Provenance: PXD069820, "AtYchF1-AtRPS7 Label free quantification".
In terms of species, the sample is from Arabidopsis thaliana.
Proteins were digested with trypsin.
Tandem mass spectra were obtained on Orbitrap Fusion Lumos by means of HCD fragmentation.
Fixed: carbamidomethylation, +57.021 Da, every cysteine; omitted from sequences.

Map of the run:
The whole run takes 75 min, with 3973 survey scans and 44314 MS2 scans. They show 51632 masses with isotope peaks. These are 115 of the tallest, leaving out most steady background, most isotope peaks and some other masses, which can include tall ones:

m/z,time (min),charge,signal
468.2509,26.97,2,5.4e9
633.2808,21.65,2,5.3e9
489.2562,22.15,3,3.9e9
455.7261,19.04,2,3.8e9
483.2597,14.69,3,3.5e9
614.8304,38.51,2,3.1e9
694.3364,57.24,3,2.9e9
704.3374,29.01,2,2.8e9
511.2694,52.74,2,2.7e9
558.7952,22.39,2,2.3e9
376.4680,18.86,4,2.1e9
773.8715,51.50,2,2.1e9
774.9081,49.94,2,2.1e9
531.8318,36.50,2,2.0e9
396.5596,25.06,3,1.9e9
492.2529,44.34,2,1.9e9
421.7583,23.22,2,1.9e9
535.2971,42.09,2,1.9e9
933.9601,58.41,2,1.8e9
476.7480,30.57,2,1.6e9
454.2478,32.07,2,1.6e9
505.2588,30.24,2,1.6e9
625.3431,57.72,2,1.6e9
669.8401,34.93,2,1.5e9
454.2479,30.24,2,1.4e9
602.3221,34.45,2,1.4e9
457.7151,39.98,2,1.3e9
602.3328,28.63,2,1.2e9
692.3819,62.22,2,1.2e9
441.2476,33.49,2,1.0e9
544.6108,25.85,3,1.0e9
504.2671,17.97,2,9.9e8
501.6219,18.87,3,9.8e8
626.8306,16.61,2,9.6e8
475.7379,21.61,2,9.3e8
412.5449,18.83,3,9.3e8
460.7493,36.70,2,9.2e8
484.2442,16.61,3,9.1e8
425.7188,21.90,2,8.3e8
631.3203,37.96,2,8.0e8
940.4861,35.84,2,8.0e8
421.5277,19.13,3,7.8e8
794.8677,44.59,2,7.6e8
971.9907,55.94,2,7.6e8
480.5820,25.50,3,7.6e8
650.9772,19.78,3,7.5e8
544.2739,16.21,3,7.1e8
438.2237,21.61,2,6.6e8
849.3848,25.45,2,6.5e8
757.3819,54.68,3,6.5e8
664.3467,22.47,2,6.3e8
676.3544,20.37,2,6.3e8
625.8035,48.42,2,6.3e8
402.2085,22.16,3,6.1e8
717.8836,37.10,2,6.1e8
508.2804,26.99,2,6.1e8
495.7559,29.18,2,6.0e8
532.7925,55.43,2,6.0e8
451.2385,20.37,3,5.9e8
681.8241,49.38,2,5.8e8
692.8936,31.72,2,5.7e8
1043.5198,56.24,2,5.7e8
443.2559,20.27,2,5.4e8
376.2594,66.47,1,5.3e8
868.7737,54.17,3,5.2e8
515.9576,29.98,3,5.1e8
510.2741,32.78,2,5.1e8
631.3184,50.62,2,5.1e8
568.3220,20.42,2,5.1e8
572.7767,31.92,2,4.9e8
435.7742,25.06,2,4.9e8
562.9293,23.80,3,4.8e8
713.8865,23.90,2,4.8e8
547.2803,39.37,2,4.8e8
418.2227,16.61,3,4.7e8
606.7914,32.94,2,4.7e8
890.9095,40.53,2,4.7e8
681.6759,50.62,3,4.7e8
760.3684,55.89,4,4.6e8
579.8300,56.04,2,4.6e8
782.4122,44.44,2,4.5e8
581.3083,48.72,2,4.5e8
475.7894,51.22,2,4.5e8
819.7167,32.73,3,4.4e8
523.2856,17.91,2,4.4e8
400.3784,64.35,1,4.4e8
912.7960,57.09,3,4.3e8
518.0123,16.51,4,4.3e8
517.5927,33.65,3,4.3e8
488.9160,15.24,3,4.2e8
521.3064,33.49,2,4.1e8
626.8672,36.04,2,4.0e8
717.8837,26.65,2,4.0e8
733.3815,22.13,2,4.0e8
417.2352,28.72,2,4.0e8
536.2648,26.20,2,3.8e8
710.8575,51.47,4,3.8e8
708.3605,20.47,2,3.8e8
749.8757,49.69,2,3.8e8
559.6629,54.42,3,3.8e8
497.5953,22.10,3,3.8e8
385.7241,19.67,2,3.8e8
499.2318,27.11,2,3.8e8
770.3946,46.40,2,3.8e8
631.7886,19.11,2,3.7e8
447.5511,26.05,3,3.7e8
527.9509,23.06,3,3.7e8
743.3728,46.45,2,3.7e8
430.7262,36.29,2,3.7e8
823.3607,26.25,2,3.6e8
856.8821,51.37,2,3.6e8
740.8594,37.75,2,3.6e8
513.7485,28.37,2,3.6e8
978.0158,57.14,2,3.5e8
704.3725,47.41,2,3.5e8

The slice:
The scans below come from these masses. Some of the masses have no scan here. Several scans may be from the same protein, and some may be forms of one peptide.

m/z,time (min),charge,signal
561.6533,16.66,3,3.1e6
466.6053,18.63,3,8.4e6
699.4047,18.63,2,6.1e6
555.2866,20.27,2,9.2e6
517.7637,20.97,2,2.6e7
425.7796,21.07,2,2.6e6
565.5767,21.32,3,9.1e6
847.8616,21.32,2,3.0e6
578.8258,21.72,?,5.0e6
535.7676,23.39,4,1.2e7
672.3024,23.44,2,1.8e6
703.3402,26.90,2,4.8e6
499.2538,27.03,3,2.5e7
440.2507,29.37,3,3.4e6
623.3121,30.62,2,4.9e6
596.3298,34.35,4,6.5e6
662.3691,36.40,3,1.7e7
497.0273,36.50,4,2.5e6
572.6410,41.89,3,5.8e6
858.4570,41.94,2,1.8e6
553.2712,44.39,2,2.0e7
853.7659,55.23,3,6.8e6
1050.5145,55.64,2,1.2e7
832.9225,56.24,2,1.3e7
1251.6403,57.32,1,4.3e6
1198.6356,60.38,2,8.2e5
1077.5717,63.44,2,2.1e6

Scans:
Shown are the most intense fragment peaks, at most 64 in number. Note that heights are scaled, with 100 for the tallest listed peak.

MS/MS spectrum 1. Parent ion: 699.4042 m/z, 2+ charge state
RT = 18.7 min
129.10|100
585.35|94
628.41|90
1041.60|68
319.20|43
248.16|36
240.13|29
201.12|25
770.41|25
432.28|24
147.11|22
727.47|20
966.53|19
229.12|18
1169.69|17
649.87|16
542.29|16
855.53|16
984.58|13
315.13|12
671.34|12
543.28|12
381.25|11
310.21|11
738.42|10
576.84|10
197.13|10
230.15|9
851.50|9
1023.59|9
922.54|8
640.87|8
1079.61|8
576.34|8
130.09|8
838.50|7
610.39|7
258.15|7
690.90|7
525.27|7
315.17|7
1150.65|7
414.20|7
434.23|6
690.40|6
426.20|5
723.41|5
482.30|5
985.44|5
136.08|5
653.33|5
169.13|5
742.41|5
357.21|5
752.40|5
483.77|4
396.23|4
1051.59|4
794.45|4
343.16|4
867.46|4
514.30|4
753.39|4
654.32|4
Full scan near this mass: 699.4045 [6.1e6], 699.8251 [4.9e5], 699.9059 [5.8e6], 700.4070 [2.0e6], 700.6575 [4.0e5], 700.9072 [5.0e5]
Peak labels:
129.10 → y(1)-H2O
585.35 → y(11)²⁺
628.41 → y(6)
1041.60 → y(10)
319.20 → y(3)
248.16 → y(2)
240.13 → EK-H2O internal
201.12 → a(2)
770.41 → b(7)
432.28 → y(4)
147.11 → y(1)
727.47 → y(7)
966.53 → b(9)
229.12 → b(2)
1169.69 → y(11)
649.87 → y(12)²⁺
855.53 → y(8)
984.58 → y(9)
315.13 → GEQ internal
671.34 → b(6)
543.28 → b(5)
381.25 → PVIA internal
310.21 → PVI internal
576.84 → y(11)-NH3²⁺
197.13 → VP internal
230.15 → y(2)-H2O
1023.59 → y(10)-H2O
640.87 → y(12)-H2O²⁺
1079.61 → b(10)
576.34 → y(11)-H2O²⁺
130.09 → y(1)-NH3
838.50 → y(8)-NH3
610.39 → y(6)-H2O
258.15 → EK internal
690.90 → parent-NH3²⁺
525.27 → b(5)-H2O
315.17 → EKG internal
1150.65 → b(11)
414.20 → GEQV internal
434.23 → b(8)²⁺
690.40 → parent-H2O²⁺
482.30 → PVIAT internal
653.33 → b(6)-H2O
169.13 → VP-CO internal
742.41 → a(7)
357.21 → b(3)
752.40 → b(7)-H2O
483.77 → b(9)²⁺
396.23 → b(4)-H2O
867.46 → b(8)
753.39 → b(7)-NH3
654.32 → b(6)-NH3
Ranking:
#1 VEKGEQVPVIATK (confidence 0.99)

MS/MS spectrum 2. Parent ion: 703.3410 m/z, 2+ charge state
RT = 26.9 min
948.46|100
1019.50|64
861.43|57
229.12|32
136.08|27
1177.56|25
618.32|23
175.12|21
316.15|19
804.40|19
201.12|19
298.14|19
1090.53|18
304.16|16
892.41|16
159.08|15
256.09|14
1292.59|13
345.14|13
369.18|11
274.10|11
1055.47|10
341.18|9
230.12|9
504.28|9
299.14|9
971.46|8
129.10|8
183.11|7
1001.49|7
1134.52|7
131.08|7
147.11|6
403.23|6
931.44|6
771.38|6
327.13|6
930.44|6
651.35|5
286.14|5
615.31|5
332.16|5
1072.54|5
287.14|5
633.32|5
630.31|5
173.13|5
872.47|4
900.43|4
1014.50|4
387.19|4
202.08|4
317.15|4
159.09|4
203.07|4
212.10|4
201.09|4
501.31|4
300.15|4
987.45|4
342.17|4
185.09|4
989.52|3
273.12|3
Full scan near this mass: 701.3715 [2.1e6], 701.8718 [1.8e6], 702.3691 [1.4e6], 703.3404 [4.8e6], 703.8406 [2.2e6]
Peak labels:
948.46 → y(8)
1019.50 → y(9)
861.43 → y(7)
229.12 → b(2)
1177.56 → y(11)
618.32 → y(5)
175.12 → y(1)
316.15 → b(3)
804.40 → y(6)
201.12 → a(2)
298.14 → b(3)-H2O
1090.53 → y(10)
304.16 → y(2)
159.08 → SA internal
256.09 → DSA-H2O internal
1292.59 → y(12)
345.14 → DSAA internal
369.18 → b(4)-H2O
274.10 → DSA internal
230.12 → SAA internal
504.28 → y(4)
1001.49 → y(9)-H2O
131.08 → SA-CO internal
403.23 → y(3)
931.44 → y(8)-NH3
930.44 → y(8)-H2O
287.14 → y(2)-NH3
387.19 → b(4)
159.09 → imm(W)
203.07 → DS internal
212.10 → SAA-H2O internal
Ranking:
#1 LDSAASGWNTVER (confidence 0.99)

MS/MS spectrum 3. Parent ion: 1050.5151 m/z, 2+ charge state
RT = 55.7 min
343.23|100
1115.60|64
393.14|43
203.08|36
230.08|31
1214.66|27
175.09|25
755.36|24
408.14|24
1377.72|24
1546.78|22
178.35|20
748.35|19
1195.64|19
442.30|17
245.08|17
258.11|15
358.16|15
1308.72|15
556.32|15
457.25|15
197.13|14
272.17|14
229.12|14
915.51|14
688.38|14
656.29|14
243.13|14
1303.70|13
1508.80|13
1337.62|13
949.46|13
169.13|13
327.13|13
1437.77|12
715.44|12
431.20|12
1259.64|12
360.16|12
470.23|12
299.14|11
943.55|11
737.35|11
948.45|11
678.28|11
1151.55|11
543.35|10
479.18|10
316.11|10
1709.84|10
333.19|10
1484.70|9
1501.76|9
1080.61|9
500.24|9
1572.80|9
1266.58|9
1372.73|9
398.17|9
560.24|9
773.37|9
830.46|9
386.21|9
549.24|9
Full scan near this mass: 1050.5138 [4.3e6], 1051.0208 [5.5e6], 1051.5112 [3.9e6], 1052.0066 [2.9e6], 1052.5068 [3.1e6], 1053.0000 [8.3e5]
Peak labels:
343.23 → y(3)
1115.60 → y(11)
203.08 → b(2)
1214.66 → y(12)
175.09 → a(2)
408.14 → DEY internal
1377.72 → y(13)
442.30 → y(4)
358.16 → LDE internal
715.44 → y(7)
431.20 → b(4)
360.16 → MLD internal
943.55 → y(9)
543.35 → y(5)
560.24 → b(5)
830.46 → y(8)
Ranking:
#1 AMLDEYYVGDIDTATVPVK (confidence 0.99)

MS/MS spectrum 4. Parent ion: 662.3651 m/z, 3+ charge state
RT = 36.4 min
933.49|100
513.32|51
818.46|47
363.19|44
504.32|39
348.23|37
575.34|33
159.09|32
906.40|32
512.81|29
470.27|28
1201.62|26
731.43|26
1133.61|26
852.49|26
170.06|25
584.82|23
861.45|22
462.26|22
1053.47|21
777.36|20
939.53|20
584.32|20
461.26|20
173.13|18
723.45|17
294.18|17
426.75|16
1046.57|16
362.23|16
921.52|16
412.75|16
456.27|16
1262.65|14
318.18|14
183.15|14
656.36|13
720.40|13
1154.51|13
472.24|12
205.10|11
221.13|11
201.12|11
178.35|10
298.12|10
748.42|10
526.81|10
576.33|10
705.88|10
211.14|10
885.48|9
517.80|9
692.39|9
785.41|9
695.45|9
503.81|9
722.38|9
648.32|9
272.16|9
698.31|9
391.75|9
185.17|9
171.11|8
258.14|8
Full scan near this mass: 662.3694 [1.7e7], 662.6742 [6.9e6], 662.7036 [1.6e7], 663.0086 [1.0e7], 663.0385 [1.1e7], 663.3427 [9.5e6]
Peak labels:
933.49 → y(9)
513.32 → b(4)
818.46 → y(8)
363.19 → y(3)
575.34 → y(5)
470.27 → b(8)²⁺
731.43 → y(7)
1133.61 → y(11)
852.49 → b(7)
584.82 → b(10)²⁺ 13C
462.26 → y(4)
939.53 → b(8)
584.32 → b(10)²⁺
461.26 → b(8)-H2O²⁺
173.13 → SI-CO internal
723.45 → b(6)
426.75 → b(7)²⁺
1046.57 → y(10)
362.23 → b(6)²⁺
921.52 → b(8)-H2O
1262.65 → y(12)
183.15 → PL-CO internal
201.12 → SI internal
526.81 → b(9)²⁺
705.88 → b(13)²⁺
211.14 → PL internal
517.80 → b(9)-H2O²⁺
785.41 → y(15)-H2O²⁺
258.14 → y(2)-H2O
Ranking:
#1 LRKDPLESIDSGVLVSEK (confidence 0.90)
Likely also present: GLTFEENMVER/2 at m/z 662.82, with b(2) 171.11, b(3) 272.16, y(6) 777.36, y(7) 906.40, y(8) 1053.47, y(9) 1154.51

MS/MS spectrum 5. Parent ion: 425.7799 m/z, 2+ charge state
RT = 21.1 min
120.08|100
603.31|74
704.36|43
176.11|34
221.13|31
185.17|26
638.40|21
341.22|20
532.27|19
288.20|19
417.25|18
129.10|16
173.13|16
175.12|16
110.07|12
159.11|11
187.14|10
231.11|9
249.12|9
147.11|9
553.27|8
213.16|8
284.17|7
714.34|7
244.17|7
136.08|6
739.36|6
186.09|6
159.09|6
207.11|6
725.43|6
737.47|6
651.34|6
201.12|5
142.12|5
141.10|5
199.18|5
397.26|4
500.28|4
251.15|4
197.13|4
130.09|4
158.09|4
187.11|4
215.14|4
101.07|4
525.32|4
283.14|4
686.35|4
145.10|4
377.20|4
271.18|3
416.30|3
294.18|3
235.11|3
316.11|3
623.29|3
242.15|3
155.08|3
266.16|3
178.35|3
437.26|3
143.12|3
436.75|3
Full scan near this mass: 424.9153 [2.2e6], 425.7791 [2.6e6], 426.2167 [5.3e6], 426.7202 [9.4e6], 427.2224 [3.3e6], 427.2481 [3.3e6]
Peak labels:
185.17 → a(2)
638.40 → y(5)
129.10 → y(1)-H2O
110.07 → imm(H)
147.11 → y(1)
213.16 → b(2)
284.17 → y(2)
737.47 → y(6)
397.26 → y(3)
130.09 → y(1)-NH3
101.07 → imm(Q)
525.32 → y(4)
266.16 → y(2)-H2O
Ranking:
#1 LVLQLHK (confidence 0.90)

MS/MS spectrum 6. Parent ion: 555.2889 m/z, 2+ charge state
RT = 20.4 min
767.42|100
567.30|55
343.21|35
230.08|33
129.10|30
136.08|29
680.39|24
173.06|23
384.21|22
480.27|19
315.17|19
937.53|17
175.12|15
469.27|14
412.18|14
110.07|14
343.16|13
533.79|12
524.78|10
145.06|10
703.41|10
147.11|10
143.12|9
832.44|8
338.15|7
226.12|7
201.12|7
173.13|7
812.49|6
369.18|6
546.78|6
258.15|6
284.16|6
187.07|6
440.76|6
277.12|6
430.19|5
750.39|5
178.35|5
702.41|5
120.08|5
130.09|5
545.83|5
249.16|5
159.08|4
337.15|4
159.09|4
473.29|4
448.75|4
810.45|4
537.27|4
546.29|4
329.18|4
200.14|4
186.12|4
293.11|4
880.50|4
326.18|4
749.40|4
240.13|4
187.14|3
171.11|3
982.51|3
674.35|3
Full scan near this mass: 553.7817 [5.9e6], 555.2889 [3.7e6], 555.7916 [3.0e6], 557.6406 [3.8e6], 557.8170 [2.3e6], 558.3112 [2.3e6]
Peak labels:
767.42 → y(7)
567.30 → y(5)
343.21 → y(3)
230.08 → b(2)
680.39 → y(6)
173.06 → b(1)
384.21 → y(7)²⁺
480.27 → y(4)
315.17 → a(3)
937.53 → y(9)
175.12 → y(1)
469.27 → y(9)²⁺
412.18 → b(4)-H2O
110.07 → imm(H)
343.16 → b(3)
145.06 → a(1)
143.12 → GI-CO internal
201.12 → IS internal
173.13 → IS-CO internal
546.78 → parent-NH3²⁺
258.15 → GIS internal
284.16 → y(5)²⁺
440.76 → y(8)²⁺
430.19 → b(4)
750.39 → y(7)-NH3
546.29 → parent-H2O²⁺
880.50 → y(8)
326.18 → y(3)-NH3
240.13 → GIS-H2O internal
171.11 → GI internal
Ranking:
#1 [+43.0058]-EGISISHPAR (confidence 0.90)

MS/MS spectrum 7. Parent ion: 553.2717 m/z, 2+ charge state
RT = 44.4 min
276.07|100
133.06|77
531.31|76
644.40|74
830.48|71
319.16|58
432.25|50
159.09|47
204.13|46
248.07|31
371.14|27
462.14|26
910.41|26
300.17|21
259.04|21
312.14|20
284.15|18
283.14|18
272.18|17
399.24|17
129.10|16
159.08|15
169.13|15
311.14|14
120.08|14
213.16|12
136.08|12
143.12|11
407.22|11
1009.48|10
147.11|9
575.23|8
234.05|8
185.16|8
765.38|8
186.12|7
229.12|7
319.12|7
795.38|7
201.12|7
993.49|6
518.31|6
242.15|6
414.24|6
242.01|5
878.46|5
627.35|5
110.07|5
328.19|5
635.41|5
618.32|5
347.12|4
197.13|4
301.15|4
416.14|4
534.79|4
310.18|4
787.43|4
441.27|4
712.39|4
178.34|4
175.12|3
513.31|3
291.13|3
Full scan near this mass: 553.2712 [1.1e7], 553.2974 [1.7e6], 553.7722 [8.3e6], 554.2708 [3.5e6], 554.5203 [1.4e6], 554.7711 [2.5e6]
Peak labels:
276.07 → b(2)
531.31 → y(5)
644.40 → y(6)
830.48 → y(7)
319.16 → y(3)
432.25 → y(4)
159.09 → imm(W)
204.13 → y(2)
248.07 → a(2)
462.14 → b(3)
300.17 → WI internal
272.18 → WI-CO internal
399.24 → WIV internal
129.10 → y(1)-H2O
213.16 → IV internal
147.11 → y(1)
575.23 → b(4)
185.16 → IV-CO internal
186.12 → y(2)-H2O
229.12 → ID internal
319.12 → CW-CO internal
201.12 → ID-CO internal
414.24 → y(4)-H2O
328.19 → VID internal
347.12 → CW internal
301.15 → y(3)-H2O
441.27 → IVID internal
513.31 → y(5)-H2O
Ranking:
#1 DCWIVIDGK (confidence 0.99)

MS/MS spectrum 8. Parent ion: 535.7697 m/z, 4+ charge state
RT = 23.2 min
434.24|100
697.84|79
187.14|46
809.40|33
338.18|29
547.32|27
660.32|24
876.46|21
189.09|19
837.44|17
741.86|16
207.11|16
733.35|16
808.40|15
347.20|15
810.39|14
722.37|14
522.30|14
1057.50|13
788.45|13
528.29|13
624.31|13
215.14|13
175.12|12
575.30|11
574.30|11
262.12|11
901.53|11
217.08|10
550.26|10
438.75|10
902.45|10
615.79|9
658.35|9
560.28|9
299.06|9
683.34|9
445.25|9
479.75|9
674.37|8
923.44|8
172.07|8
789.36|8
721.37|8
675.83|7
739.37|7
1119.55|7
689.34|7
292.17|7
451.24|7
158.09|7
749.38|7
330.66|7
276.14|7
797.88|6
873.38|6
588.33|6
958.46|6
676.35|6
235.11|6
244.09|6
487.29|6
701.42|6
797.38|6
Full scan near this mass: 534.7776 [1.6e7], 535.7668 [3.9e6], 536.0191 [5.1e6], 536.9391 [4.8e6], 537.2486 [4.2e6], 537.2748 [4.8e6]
Peak labels:
434.24 → y(4)
547.32 → y(5)
189.09 → a(2)
733.35 → b(12)²⁺
808.40 → y(14)-NH3²⁺
347.20 → y(3)
175.12 → y(1)
217.08 → b(2)
658.35 → y(6)-NH3
675.83 → b(11)²⁺
158.09 → y(1)-NH3
797.88 → b(13)²⁺ 13C
797.38 → b(13)²⁺
Ranking:
#1 DTYKTEQDKLQDQISTAR (confidence 0.90)

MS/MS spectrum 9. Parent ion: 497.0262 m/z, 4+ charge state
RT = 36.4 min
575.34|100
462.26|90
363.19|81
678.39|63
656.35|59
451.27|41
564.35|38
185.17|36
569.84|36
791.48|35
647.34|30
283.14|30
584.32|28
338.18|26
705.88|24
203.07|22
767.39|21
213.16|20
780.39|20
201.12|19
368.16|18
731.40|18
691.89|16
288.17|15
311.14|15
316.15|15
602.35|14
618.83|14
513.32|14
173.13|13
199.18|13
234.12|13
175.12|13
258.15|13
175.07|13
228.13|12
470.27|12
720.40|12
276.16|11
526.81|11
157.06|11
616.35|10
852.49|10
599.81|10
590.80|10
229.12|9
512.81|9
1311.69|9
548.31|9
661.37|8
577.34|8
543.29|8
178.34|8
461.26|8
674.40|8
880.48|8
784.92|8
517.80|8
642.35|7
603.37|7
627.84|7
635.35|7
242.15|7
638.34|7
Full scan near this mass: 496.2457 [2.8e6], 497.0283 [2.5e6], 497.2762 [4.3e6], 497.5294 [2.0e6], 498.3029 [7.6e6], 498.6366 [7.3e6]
Same neutral mass as scan 4, in a different charge state and at about the same time. Shared peaks include scan 4's b(7), b(8)²⁺, b(9)²⁺, b(10)²⁺, b(13)²⁺, y(3), y(4) and y(5).
Peak labels:
575.34 → y(5)
462.26 → y(4)
363.19 → y(3)
656.35 → b(12)²⁺
185.17 → VL-CO internal
647.34 → b(12)-H2O²⁺
584.32 → b(10)²⁺
705.88 → b(13)²⁺
203.07 → DS internal
213.16 → VL internal
201.12 → SI internal
288.17 → y(5)²⁺
316.15 → SID internal
618.83 → b(11)-H2O²⁺
513.32 → b(4)
173.13 → SI-CO internal
258.15 → y(2)-H2O
175.07 → DS-CO internal
470.27 → b(8)²⁺
276.16 → y(2)
526.81 → b(9)²⁺
852.49 → b(7)
229.12 → ID internal
1311.69 → b(12)
461.26 → b(8)-H2O²⁺
674.40 → y(6)
517.80 → b(9)-H2O²⁺
627.84 → b(11)²⁺
Ranking:
#1 LRKDPLESIDSGVLVSEK (confidence 0.90)

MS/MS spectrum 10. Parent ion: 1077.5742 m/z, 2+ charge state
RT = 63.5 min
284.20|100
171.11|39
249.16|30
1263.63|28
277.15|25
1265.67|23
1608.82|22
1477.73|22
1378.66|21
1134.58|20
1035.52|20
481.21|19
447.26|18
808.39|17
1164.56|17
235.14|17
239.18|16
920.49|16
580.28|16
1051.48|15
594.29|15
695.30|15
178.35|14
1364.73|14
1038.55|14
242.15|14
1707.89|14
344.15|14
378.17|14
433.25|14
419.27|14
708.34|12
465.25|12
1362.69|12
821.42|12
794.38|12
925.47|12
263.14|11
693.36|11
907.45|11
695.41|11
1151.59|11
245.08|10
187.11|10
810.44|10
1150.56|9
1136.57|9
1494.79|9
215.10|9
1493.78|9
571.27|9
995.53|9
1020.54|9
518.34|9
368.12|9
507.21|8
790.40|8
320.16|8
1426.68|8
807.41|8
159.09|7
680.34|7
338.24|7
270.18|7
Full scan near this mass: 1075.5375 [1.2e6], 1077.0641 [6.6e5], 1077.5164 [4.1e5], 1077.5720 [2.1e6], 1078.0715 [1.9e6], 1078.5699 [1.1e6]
Peak labels:
284.20 → b(3)
171.11 → b(2)
1265.67 → y(11)
1608.82 → y(14)
481.21 → LDDH internal
447.26 → b(4)
1364.73 → y(12)
1038.55 → y(9)
1707.89 → y(15)
344.15 → VDE internal
378.17 → YVD internal
419.27 → a(4)
465.25 → DHLV internal
925.47 → y(8)
907.45 → y(8)-H2O
695.41 → y(6)
810.44 → y(7)
1494.79 → y(13) 13C
1493.78 → y(13)
1020.54 → y(9)-H2O
368.12 → DDH internal
507.21 → YVDE internal
790.40 → b(7)
Ranking:
#1 GILYVDEVNLLDDHLVDVL (confidence 0.99)

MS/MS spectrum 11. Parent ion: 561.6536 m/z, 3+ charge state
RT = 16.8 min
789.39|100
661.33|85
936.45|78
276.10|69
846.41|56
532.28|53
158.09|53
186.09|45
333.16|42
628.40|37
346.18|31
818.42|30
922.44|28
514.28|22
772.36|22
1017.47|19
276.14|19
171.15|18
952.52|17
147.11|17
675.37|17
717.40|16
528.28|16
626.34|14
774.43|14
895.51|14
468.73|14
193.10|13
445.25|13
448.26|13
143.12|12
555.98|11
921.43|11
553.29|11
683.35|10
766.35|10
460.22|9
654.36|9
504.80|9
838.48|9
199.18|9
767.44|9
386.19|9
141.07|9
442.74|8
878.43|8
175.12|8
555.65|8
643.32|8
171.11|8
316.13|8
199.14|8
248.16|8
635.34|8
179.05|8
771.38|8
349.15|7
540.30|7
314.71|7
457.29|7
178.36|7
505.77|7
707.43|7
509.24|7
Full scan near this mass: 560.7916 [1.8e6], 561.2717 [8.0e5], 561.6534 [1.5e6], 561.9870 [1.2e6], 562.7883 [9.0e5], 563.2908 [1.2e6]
Against scan 1, this peptide measures about 285.15 Da heavier. Recurring here: scan 1's y(1), y(2) and y(6). Shifted by that mass, divided by the ion's charge: that scan's b(9)²⁺ to 626.34 (b(11)²⁺ here).
Peak labels:
628.40 → y(6)
147.11 → y(1)
528.28 → b(9)²⁺
626.34 → b(11)²⁺
555.98 → parent-NH3³⁺
555.65 → parent-H2O³⁺
248.16 → y(2)
314.71 → y(6)²⁺
Ranking:
#1 ERVEKGEQVPVIATK (confidence 0.90)
Likely also present: NAFQESVGNR/2 at m/z 561.27, with y(1) 175.12, b(2) 186.09, b(3) 333.16, y(3) 346.18, y(4) 445.25, y(5) 532.28, y(6) 661.33, y(7) 789.39, y(8) 936.45

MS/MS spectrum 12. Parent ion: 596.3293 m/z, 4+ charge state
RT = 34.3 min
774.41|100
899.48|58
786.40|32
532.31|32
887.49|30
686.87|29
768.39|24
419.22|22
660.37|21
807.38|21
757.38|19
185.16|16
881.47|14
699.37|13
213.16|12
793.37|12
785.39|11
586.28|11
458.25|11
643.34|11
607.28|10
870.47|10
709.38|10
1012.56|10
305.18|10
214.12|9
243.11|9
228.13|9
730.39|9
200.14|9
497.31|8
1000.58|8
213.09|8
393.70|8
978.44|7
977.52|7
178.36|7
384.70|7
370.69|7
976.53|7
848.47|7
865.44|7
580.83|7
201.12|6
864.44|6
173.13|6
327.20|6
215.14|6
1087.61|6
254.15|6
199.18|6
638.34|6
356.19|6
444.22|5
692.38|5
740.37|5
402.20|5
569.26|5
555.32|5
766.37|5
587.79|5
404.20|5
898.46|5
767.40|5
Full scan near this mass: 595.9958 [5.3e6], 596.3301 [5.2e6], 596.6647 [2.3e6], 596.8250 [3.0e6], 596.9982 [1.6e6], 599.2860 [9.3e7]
Peak labels: -
Ranking: none found
Several fragments fit a peptide of similar m/z: AKEEQLSLINQLNSAK/3 at m/z 596.00, with b(2) 200.14, y(3) 305.18, y(4) 419.22, y(5) 532.31, b(5) 586.28, y(6) 660.37, b(6) 699.37, y(7) 774.41, b(7) 786.40, y(8) 887.49, b(8) 899.48, y(9) 1000.58, y(10) 1087.61

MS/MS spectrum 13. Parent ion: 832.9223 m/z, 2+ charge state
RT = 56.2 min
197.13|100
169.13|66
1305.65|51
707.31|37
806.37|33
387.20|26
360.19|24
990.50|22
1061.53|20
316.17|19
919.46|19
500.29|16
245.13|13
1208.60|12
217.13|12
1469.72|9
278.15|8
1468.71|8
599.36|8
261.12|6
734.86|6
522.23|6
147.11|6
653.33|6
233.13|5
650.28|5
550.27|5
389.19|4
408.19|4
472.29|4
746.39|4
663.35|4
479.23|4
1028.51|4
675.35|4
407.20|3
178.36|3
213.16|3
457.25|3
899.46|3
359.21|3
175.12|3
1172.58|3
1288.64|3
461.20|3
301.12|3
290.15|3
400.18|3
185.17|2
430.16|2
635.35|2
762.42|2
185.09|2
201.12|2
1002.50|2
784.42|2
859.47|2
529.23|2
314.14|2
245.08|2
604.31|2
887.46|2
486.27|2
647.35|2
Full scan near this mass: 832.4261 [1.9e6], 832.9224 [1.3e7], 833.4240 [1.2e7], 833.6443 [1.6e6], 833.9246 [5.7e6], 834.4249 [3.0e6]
Peak labels:
197.13 → b(2)
169.13 → a(2)
1305.65 → y(12)
707.31 → y(6)
806.37 → y(7)
387.20 → PFAA internal
360.19 → b(3)
990.50 → y(9)
1061.53 → y(10)
316.17 → PFA internal
919.46 → y(8)
500.29 → PFAAI internal
245.13 → PF internal
1208.60 → y(11)
217.13 → PF-CO internal
1469.72 → y(13) 13C
278.15 → y(2)
1468.71 → y(13)
599.36 → PFAAIV internal
261.12 → y(2)-NH3
734.86 → y(13)²⁺
522.23 → y(4)
147.11 → y(1)
653.33 → y(12)²⁺
650.28 → y(5)
389.19 → y(3)-H2O
408.19 → YPF internal
746.39 → b(7)
479.23 → YPFA internal
675.35 → b(6)
407.20 → y(3)
213.16 → IV internal
457.25 → b(4)
1288.64 → y(12)-NH3
301.12 → GQD internal
290.15 → FAA internal
400.18 → VGQD internal
185.17 → IV-CO internal
430.16 → GQDE internal
859.47 → b(8)
245.08 → DE internal
604.31 → b(5)
Ranking:
#1 PVYPFAAIVGQDEMK (confidence 0.99)

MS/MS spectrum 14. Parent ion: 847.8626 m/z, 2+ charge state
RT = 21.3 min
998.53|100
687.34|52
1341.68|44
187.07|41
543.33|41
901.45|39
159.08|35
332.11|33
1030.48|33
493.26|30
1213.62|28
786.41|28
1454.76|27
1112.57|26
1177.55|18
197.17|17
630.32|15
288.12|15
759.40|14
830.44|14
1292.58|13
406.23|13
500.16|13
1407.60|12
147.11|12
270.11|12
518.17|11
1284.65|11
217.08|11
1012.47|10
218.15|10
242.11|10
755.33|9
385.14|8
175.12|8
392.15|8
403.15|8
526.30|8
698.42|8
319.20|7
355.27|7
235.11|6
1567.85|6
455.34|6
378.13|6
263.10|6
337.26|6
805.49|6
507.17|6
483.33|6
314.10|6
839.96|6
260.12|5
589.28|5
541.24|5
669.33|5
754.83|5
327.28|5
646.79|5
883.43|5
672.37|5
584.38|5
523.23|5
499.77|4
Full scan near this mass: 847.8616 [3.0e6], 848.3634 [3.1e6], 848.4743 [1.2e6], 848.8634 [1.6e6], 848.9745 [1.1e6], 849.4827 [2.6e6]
Peak labels:
687.34 → y(7)
187.07 → b(2)
901.45 → y(9)
159.08 → a(2)
332.11 → TDD internal
1030.48 → y(10)
493.26 → y(5)
786.41 → y(8)
1177.55 → y(11)
630.32 → y(6)
288.12 → b(3)
1292.58 → y(12)
406.23 → y(4)
500.16 → b(5)-H2O
1407.60 → y(13)
147.11 → y(1)
270.11 → b(3)-H2O
518.17 → b(5)
217.08 → TD internal
1012.47 → y(10)-H2O
218.15 → y(2)
385.14 → b(4)-H2O
392.15 → DFE internal
403.15 → b(4)
319.20 → y(3)
235.11 → DF-CO internal
378.13 → DDF internal
263.10 → DF internal
507.17 → DDFE internal
314.10 → TDD-H2O internal
260.12 → a(3)
589.28 → y(11)²⁺
669.33 → y(7)-H2O
754.83 → y(14)²⁺
646.79 → y(12)²⁺
883.43 → y(9)-H2O
Ranking:
#1 DATDDFEDVGHSSTAK (confidence 0.99)
Likely also present: KIIGATNPAASEPGTIR/2 at m/z 848.47, with y(1) 175.12, b(3) 355.27, b(5) 483.33, y(5) 543.33, b(6) 584.38, y(6) 672.37, b(7) 698.42, y(7) 759.40, y(8) 830.44, y(10) 998.53, y(11) 1112.57, y(12) 1213.62, y(13) 1284.65, y(14) 1341.68, y(15) 1454.76, y(16) 1567.85

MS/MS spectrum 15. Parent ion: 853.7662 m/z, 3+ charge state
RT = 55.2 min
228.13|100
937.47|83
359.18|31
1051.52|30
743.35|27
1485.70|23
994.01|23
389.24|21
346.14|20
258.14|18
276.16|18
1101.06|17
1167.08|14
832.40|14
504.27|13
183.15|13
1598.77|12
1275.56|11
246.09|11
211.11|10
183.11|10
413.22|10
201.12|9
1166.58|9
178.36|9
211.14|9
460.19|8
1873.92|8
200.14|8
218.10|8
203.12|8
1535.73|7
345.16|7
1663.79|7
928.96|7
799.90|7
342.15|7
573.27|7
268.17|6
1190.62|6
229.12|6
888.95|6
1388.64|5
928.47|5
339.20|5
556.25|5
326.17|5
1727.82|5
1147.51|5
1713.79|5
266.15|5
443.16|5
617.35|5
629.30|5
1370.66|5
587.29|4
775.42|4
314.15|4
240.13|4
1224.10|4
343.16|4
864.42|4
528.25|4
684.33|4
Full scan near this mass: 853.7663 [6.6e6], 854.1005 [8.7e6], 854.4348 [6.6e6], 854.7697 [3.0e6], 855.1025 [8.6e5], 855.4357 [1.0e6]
Peak labels:
228.13 → b(2)
937.47 → y(17)²⁺
359.18 → b(3)
1051.52 → y(19)²⁺
994.01 → y(18)²⁺
389.24 → y(3)
346.14 → MVD internal
258.14 → y(2)-H2O
276.16 → y(2)
1101.06 → y(20)²⁺
1167.08 → y(21)²⁺ 13C
832.40 → y(15)²⁺
504.27 → y(4)
183.15 → LP-CO internal
246.09 → NM internal
211.11 → b(2)-NH3
201.12 → DL-CO internal
1166.58 → y(21)²⁺
211.14 → LP internal
460.19 → NMVD internal
1873.92 → y(17)
200.14 → a(2)
218.10 → NM-CO internal
1535.73 → y(13)
345.16 → NMV internal
1663.79 → y(15)
928.96 → y(17)-NH3²⁺
342.15 → b(3)-NH3
573.27 → b(5)
268.17 → PLG internal
1190.62 → y(10)
229.12 → DL internal
888.95 → y(16)²⁺
928.47 → y(17)-H2O²⁺
339.20 → PLGA internal
556.25 → b(5)-NH3
326.17 → DLP internal
617.35 → y(5)
775.42 → y(7)
Ranking:
#1 INMVDLPLGATEDRVCGTIDIEK (confidence 0.99)

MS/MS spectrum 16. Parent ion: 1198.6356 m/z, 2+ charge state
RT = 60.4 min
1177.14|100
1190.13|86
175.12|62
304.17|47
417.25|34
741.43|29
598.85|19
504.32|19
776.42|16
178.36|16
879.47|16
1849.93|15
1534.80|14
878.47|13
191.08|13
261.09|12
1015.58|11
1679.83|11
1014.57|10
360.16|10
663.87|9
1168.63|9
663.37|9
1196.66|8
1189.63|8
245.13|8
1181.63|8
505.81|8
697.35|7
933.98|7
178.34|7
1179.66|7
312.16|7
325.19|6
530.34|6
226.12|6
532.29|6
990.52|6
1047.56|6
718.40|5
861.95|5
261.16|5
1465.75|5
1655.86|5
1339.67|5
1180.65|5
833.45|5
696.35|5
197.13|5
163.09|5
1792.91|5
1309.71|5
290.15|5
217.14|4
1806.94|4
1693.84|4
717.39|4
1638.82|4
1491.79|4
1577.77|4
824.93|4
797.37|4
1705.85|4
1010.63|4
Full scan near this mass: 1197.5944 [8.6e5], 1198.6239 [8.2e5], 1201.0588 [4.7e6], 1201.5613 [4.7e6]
Peak labels:
1190.13 → parent-NH3²⁺
175.12 → y(1)
304.17 → b(2)
417.25 → b(3)
741.43 → y(6)
598.85 → y(10)²⁺
776.42 → y(13)²⁺
1849.93 → y(17)-NH3
1534.80 → y(13)-NH3
191.08 → b(1)
663.87 → y(11)²⁺ 13C
663.37 → y(11)²⁺
1196.66 → y(10)
1189.63 → parent-H2O²⁺
933.98 → y(17)²⁺
1179.66 → y(10)-NH3
530.34 → b(4)
226.12 → PQ internal
990.52 → y(18)²⁺
861.95 → y(15)²⁺
1655.86 → b(15)
833.45 → y(14)²⁺
163.09 → a(1)
1792.91 → y(16)-NH3
290.15 → y(2)
1638.82 → b(15)-NH3
824.93 → y(14)-NH3²⁺
1705.85 → y(15)-NH3
1010.63 → y(8)
Ranking:
#1 [+43.0058]-FILIGSGNPEEGELRPQLLDR (confidence 0.85)

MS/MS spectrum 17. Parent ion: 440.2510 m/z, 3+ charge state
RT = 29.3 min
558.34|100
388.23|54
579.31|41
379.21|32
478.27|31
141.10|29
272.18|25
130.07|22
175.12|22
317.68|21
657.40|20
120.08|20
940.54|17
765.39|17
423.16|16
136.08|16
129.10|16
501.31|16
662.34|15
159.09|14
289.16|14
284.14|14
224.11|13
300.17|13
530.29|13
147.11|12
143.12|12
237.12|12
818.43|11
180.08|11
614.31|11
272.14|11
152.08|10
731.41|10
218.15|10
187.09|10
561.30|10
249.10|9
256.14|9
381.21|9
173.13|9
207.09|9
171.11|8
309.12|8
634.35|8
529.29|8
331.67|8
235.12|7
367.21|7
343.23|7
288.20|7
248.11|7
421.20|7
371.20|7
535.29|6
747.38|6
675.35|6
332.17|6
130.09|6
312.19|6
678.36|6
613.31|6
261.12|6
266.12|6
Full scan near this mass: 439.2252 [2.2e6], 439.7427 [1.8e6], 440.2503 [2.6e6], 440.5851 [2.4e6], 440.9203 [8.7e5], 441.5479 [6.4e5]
Peak labels:
558.34 → y(5)
388.23 → y(3)
379.21 → b(3)
175.12 → y(1)
657.40 → y(6)
940.54 → y(8)
501.31 → y(4)
662.34 → b(5)
159.09 → imm(W)
289.16 → y(2)
818.43 → b(7)
272.14 → y(2)-NH3
381.21 → b(6)²⁺
634.35 → a(5)
331.67 → b(5)²⁺
421.20 → HPW internal
371.20 → y(3)-NH3
Ranking:
#1 LQHPWVGIVNR (confidence 0.99)

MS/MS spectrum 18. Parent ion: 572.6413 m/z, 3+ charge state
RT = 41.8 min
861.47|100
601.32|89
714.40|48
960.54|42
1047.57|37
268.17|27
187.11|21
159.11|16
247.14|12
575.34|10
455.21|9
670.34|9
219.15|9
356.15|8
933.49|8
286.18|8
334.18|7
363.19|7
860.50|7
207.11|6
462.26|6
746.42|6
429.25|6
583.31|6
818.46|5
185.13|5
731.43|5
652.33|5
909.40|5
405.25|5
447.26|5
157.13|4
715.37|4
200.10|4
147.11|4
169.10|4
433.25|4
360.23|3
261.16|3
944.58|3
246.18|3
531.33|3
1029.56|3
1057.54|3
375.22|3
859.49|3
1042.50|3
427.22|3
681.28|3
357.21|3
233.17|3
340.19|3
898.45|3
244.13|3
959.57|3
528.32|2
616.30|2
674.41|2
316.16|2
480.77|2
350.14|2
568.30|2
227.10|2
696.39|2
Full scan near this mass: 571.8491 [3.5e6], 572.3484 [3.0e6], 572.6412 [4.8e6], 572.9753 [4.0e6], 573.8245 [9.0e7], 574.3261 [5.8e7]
Relative to scan 4, this peptide measures about 269.17 Da lighter. The peaks in common include that scan's y(3), y(4), y(5), y(7), y(8) and y(9). Shifted by that mass: scan 4's b(7) to 583.31 (b(5) here), b(8) to 670.34 (b(6) here).
Peak labels:
714.40 → y(7)-NH3
575.34 → y(5)
455.21 → DPLE internal
670.34 → b(6)
933.49 → y(9)
363.19 → y(3)
462.26 → y(4)
583.31 → b(5)
818.46 → y(8)
731.43 → y(7)
652.33 → b(6)-H2O
147.11 → y(1)
1042.50 → b(10)
427.22 → PLES internal
357.21 → y(7)-H2O²⁺
340.19 → PLE internal
898.45 → b(8)
244.13 → b(2)
674.41 → y(6)
227.10 → b(2)-NH3
Ranking:
#1 KDPLESIDSGVLVSEK (confidence 0.98)

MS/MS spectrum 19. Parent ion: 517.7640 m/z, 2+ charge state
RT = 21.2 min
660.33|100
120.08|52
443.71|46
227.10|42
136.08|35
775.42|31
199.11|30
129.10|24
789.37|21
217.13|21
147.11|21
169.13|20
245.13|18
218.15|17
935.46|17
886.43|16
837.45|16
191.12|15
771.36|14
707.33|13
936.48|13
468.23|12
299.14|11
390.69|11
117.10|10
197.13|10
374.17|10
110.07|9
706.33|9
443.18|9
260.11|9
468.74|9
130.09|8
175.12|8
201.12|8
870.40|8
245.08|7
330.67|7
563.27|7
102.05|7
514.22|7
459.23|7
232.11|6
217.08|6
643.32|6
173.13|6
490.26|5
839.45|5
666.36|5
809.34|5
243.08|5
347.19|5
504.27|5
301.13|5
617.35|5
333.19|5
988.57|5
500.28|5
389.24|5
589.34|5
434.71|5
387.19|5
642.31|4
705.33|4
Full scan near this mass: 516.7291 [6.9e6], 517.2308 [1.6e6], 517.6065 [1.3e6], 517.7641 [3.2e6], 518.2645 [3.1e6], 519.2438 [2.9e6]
Against scan 15, the neutral mass is about 1524.76 Da lighter. The peaks in common include scan 15's y(3), y(4), y(5) and y(7).
Peak labels:
775.42 → y(7)
129.10 → y(1)-H2O
147.11 → y(1)
935.46 → y(8)
468.23 → y(8)²⁺
260.11 → b(2)
130.09 → y(1)-NH3
870.40 → b(8)-H2O
102.05 → imm(E)
459.23 → y(8)-H2O²⁺
232.11 → a(2)
504.27 → y(4)
617.35 → y(5)
389.24 → y(3)
Ranking:
#1 VCGTIDIEK (confidence 0.99)

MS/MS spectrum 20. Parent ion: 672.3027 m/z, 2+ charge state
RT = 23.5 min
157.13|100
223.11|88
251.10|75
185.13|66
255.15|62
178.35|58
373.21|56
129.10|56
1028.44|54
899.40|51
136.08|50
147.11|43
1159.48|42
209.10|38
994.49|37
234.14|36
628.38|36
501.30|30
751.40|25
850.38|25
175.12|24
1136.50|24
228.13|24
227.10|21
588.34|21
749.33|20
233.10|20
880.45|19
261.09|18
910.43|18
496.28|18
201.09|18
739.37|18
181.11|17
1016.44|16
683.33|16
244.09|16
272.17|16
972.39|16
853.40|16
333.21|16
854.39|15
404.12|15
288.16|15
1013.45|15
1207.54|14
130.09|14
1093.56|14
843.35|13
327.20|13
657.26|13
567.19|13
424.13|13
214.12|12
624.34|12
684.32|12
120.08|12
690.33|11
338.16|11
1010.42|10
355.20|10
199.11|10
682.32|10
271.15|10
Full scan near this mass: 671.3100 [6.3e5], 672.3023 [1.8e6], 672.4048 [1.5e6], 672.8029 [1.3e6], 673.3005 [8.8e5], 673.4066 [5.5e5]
Peak labels:
157.13 → a(2)
185.13 → b(2)
129.10 → y(1)-H2O
1028.44 → y(8)
899.40 → y(7)
136.08 → imm(Y)
147.11 → y(1)
1159.48 → y(9)
234.14 → y(2)
496.28 → y(4)
739.37 → y(6)
333.21 → y(3)
404.12 → CDQ internal
130.09 → y(1)-NH3
567.19 → CDQY internal
624.34 → y(5)
1010.42 → y(8)-H2O
Ranking:
#1 ALMECDQYVSK (confidence 0.99)

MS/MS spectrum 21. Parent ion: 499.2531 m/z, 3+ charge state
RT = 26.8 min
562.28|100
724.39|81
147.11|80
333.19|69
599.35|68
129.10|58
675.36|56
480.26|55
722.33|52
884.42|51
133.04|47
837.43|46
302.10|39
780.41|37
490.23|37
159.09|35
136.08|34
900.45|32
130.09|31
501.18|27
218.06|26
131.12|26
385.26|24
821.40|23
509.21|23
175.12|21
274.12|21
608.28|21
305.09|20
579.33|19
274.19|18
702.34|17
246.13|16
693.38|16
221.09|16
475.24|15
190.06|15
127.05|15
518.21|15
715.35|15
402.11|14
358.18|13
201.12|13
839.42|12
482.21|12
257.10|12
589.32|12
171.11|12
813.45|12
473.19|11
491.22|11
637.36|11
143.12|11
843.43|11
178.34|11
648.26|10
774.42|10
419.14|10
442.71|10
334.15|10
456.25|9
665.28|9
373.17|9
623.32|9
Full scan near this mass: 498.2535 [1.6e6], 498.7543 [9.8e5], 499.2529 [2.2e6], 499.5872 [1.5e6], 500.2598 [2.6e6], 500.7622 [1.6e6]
Peak labels:
562.28 → y(4)
675.36 → y(5)
722.33 → b(7)
159.09 → imm(W)
821.40 → b(8)
509.21 → b(5)
175.12 → y(1)
608.28 → b(6)
475.24 → y(3)
774.42 → y(6)
Ranking:
#1 AHNADVNVISWNR (confidence 0.99)
Likely also present: CGSNVFWK/2 at m/z 499.23, with y(1) 147.11, b(2) 218.06, b(3) 305.09, y(2) 333.19, b(4) 419.14, y(3) 480.26, b(5) 518.21, y(4) 579.33, b(6) 665.28, y(5) 693.38, y(6) 780.41, y(7) 837.43

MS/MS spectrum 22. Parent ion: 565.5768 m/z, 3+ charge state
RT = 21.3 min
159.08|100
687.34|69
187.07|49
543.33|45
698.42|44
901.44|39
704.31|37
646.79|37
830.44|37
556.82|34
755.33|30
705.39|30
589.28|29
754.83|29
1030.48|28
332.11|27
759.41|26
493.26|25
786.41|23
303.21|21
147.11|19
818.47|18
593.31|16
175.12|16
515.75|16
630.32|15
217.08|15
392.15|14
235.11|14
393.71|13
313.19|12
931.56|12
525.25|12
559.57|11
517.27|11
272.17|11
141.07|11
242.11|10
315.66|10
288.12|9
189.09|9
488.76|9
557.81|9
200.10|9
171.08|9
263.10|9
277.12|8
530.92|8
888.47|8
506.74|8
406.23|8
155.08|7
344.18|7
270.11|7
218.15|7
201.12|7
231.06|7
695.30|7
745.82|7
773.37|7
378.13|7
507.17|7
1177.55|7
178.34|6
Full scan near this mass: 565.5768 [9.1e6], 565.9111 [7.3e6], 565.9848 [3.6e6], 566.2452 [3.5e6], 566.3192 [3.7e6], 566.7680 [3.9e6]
The same neutral mass as scan 14, at another charge and at about the same time. Recurring here: scan 14's y(7), y(8), y(9), y(10), y(11), y(11)²⁺, y(12)²⁺ and y(14)²⁺.
Peak labels:
159.08 → a(2)
687.34 → y(7)
187.07 → b(2)
901.44 → y(9)
704.31 → y(13)²⁺
646.79 → y(12)²⁺
755.33 → y(14)²⁺ 13C
589.28 → y(11)²⁺
754.83 → y(14)²⁺
1030.48 → y(10)
332.11 → TDD internal
493.26 → y(5)
786.41 → y(8)
147.11 → y(1)
515.75 → y(10)²⁺
630.32 → y(6)
217.08 → TD internal
392.15 → DFE internal
235.11 → DF-CO internal
393.71 → y(8)²⁺
559.57 → parent-H2O³⁺
315.66 → y(6)²⁺
288.12 → b(3)
189.09 → ST internal
171.08 → ST-H2O internal
263.10 → DF internal
277.12 → FE internal
506.74 → y(10)-H2O²⁺
406.23 → y(4)
344.18 → y(7)²⁺
270.11 → b(3)-H2O
218.15 → y(2)
201.12 → y(2)-NH3
231.06 → DD internal
695.30 → y(13)-H2O²⁺
745.82 → y(14)-H2O²⁺
378.13 → DDF internal
507.17 → DDFE internal
1177.55 → y(11)
Ranking:
#1 DATDDFEDVGHSSTAK (confidence 0.99)
Likely also present: KIIGATNPAASEPGTIR/3 at m/z 565.98, with y(1) 175.12, y(5) 543.33, b(7) 698.42, y(7) 759.41, y(8) 830.44

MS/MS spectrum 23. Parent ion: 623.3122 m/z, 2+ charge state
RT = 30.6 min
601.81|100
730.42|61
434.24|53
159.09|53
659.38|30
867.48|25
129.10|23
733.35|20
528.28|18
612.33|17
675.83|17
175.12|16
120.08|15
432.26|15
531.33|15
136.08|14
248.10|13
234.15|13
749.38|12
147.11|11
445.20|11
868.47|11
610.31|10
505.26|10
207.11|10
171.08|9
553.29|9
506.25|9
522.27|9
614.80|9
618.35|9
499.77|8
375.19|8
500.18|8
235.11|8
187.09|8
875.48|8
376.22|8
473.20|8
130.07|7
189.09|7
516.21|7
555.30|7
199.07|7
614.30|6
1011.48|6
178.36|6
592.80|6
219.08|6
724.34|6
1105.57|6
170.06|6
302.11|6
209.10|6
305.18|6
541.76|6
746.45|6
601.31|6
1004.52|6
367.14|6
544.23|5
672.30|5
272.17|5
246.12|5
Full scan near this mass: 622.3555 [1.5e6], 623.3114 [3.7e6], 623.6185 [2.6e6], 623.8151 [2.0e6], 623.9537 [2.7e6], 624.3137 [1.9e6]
Peak labels:
730.42 → y(7)
434.24 → y(8)²⁺
659.38 → y(6)
867.48 → y(8)
528.28 → y(10)²⁺
175.12 → y(1)
120.08 → imm(F)
432.26 → y(4)
531.33 → y(5)
248.10 → b(2)
614.80 → parent-NH3²⁺
499.77 → y(9)²⁺
516.21 → b(4)
Ranking:
#1 [+43.0058]-FGMHAQVGTVR (confidence 0.85)

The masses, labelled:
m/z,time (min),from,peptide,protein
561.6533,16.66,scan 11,ERVEKGEQVPVIATK,CHLI1
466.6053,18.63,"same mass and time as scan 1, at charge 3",VEKGEQVPVIATK,CHLI1
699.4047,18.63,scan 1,VEKGEQVPVIATK,CHLI1
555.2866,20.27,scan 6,[+43.0058]-EGISISHPAR,CHLI1 (or a close relative)
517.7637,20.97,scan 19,VCGTIDIEK,CHLI1 (or a close relative)
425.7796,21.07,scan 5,LVLQLHK,DRP1C (or a close relative)
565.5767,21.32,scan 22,DATDDFEDVGHSSTAK,CYTB5-D
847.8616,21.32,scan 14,DATDDFEDVGHSSTAK,CYTB5-D
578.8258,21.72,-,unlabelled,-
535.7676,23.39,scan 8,DTYKTEQDKLQDQISTAR,CHLI1
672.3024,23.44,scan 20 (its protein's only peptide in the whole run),ALMECDQYVSK,COX assembly mitochondrial protein (Q9LFR9) (rests on one peptide)
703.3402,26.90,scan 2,LDSAASGWNTVER,CHLI1 (or a close relative)
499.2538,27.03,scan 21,AHNADVNVISWNR,HTD1
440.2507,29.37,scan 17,LQHPWVGIVNR,DRP1C (or a close relative)
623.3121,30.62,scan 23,[+43.0058]-FGMHAQVGTVR,CHLI1 (or a close relative)
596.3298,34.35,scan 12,unlabelled,-
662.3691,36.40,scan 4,LRKDPLESIDSGVLVSEK,CHLI1
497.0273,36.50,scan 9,LRKDPLESIDSGVLVSEK,CHLI1
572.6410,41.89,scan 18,KDPLESIDSGVLVSEK,CHLI1
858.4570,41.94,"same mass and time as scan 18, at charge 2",KDPLESIDSGVLVSEK,CHLI1
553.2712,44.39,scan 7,DCWIVIDGK,CYTB5-D
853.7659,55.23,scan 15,INMVDLPLGATEDRVCGTIDIEK,CHLI1 (or a close relative)
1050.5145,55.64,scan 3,AMLDEYYVGDIDTATVPVK,CYTB5-D
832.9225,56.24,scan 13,PVYPFAAIVGQDEMK,CHLI1 (or a close relative)
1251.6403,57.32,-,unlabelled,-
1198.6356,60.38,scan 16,[+43.0058]-FILIGSGNPEEGELRPQLLDR,CHLI1 (or a close relative)
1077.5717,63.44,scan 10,GILYVDEVNLLDDHLVDVL,CHLI1 (or a close relative)

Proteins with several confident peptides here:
- Scans 1, 2, 4, 6, 8, 9, 10, 11, 13, 15, 16, 18, 19 and 23: 13 peptides of Magnesium-chelatase subunit ChlI-1, chloroplastic (CHLI1, P16127). These scans cover residues 86-100, 163-200, 220-293, 317-334 and 401-418 of its 424 residues. 8 of the peptides could also come from a close relative.
- Scans 3, 7, 14 and 22: 3 peptides of Cytochrome B5 isoform D (CYTB5-D, Q9ZWT2). These scans cover residues 21-29 and 54-88 of its 140 residues.
- Scans 5 and 17: 2 peptides of Phragmoplastin DRP1C (DRP1C, Q8LF21). These scans cover residues 73-79 and 234-244 of its 614 residues. Each could also come from a close relative.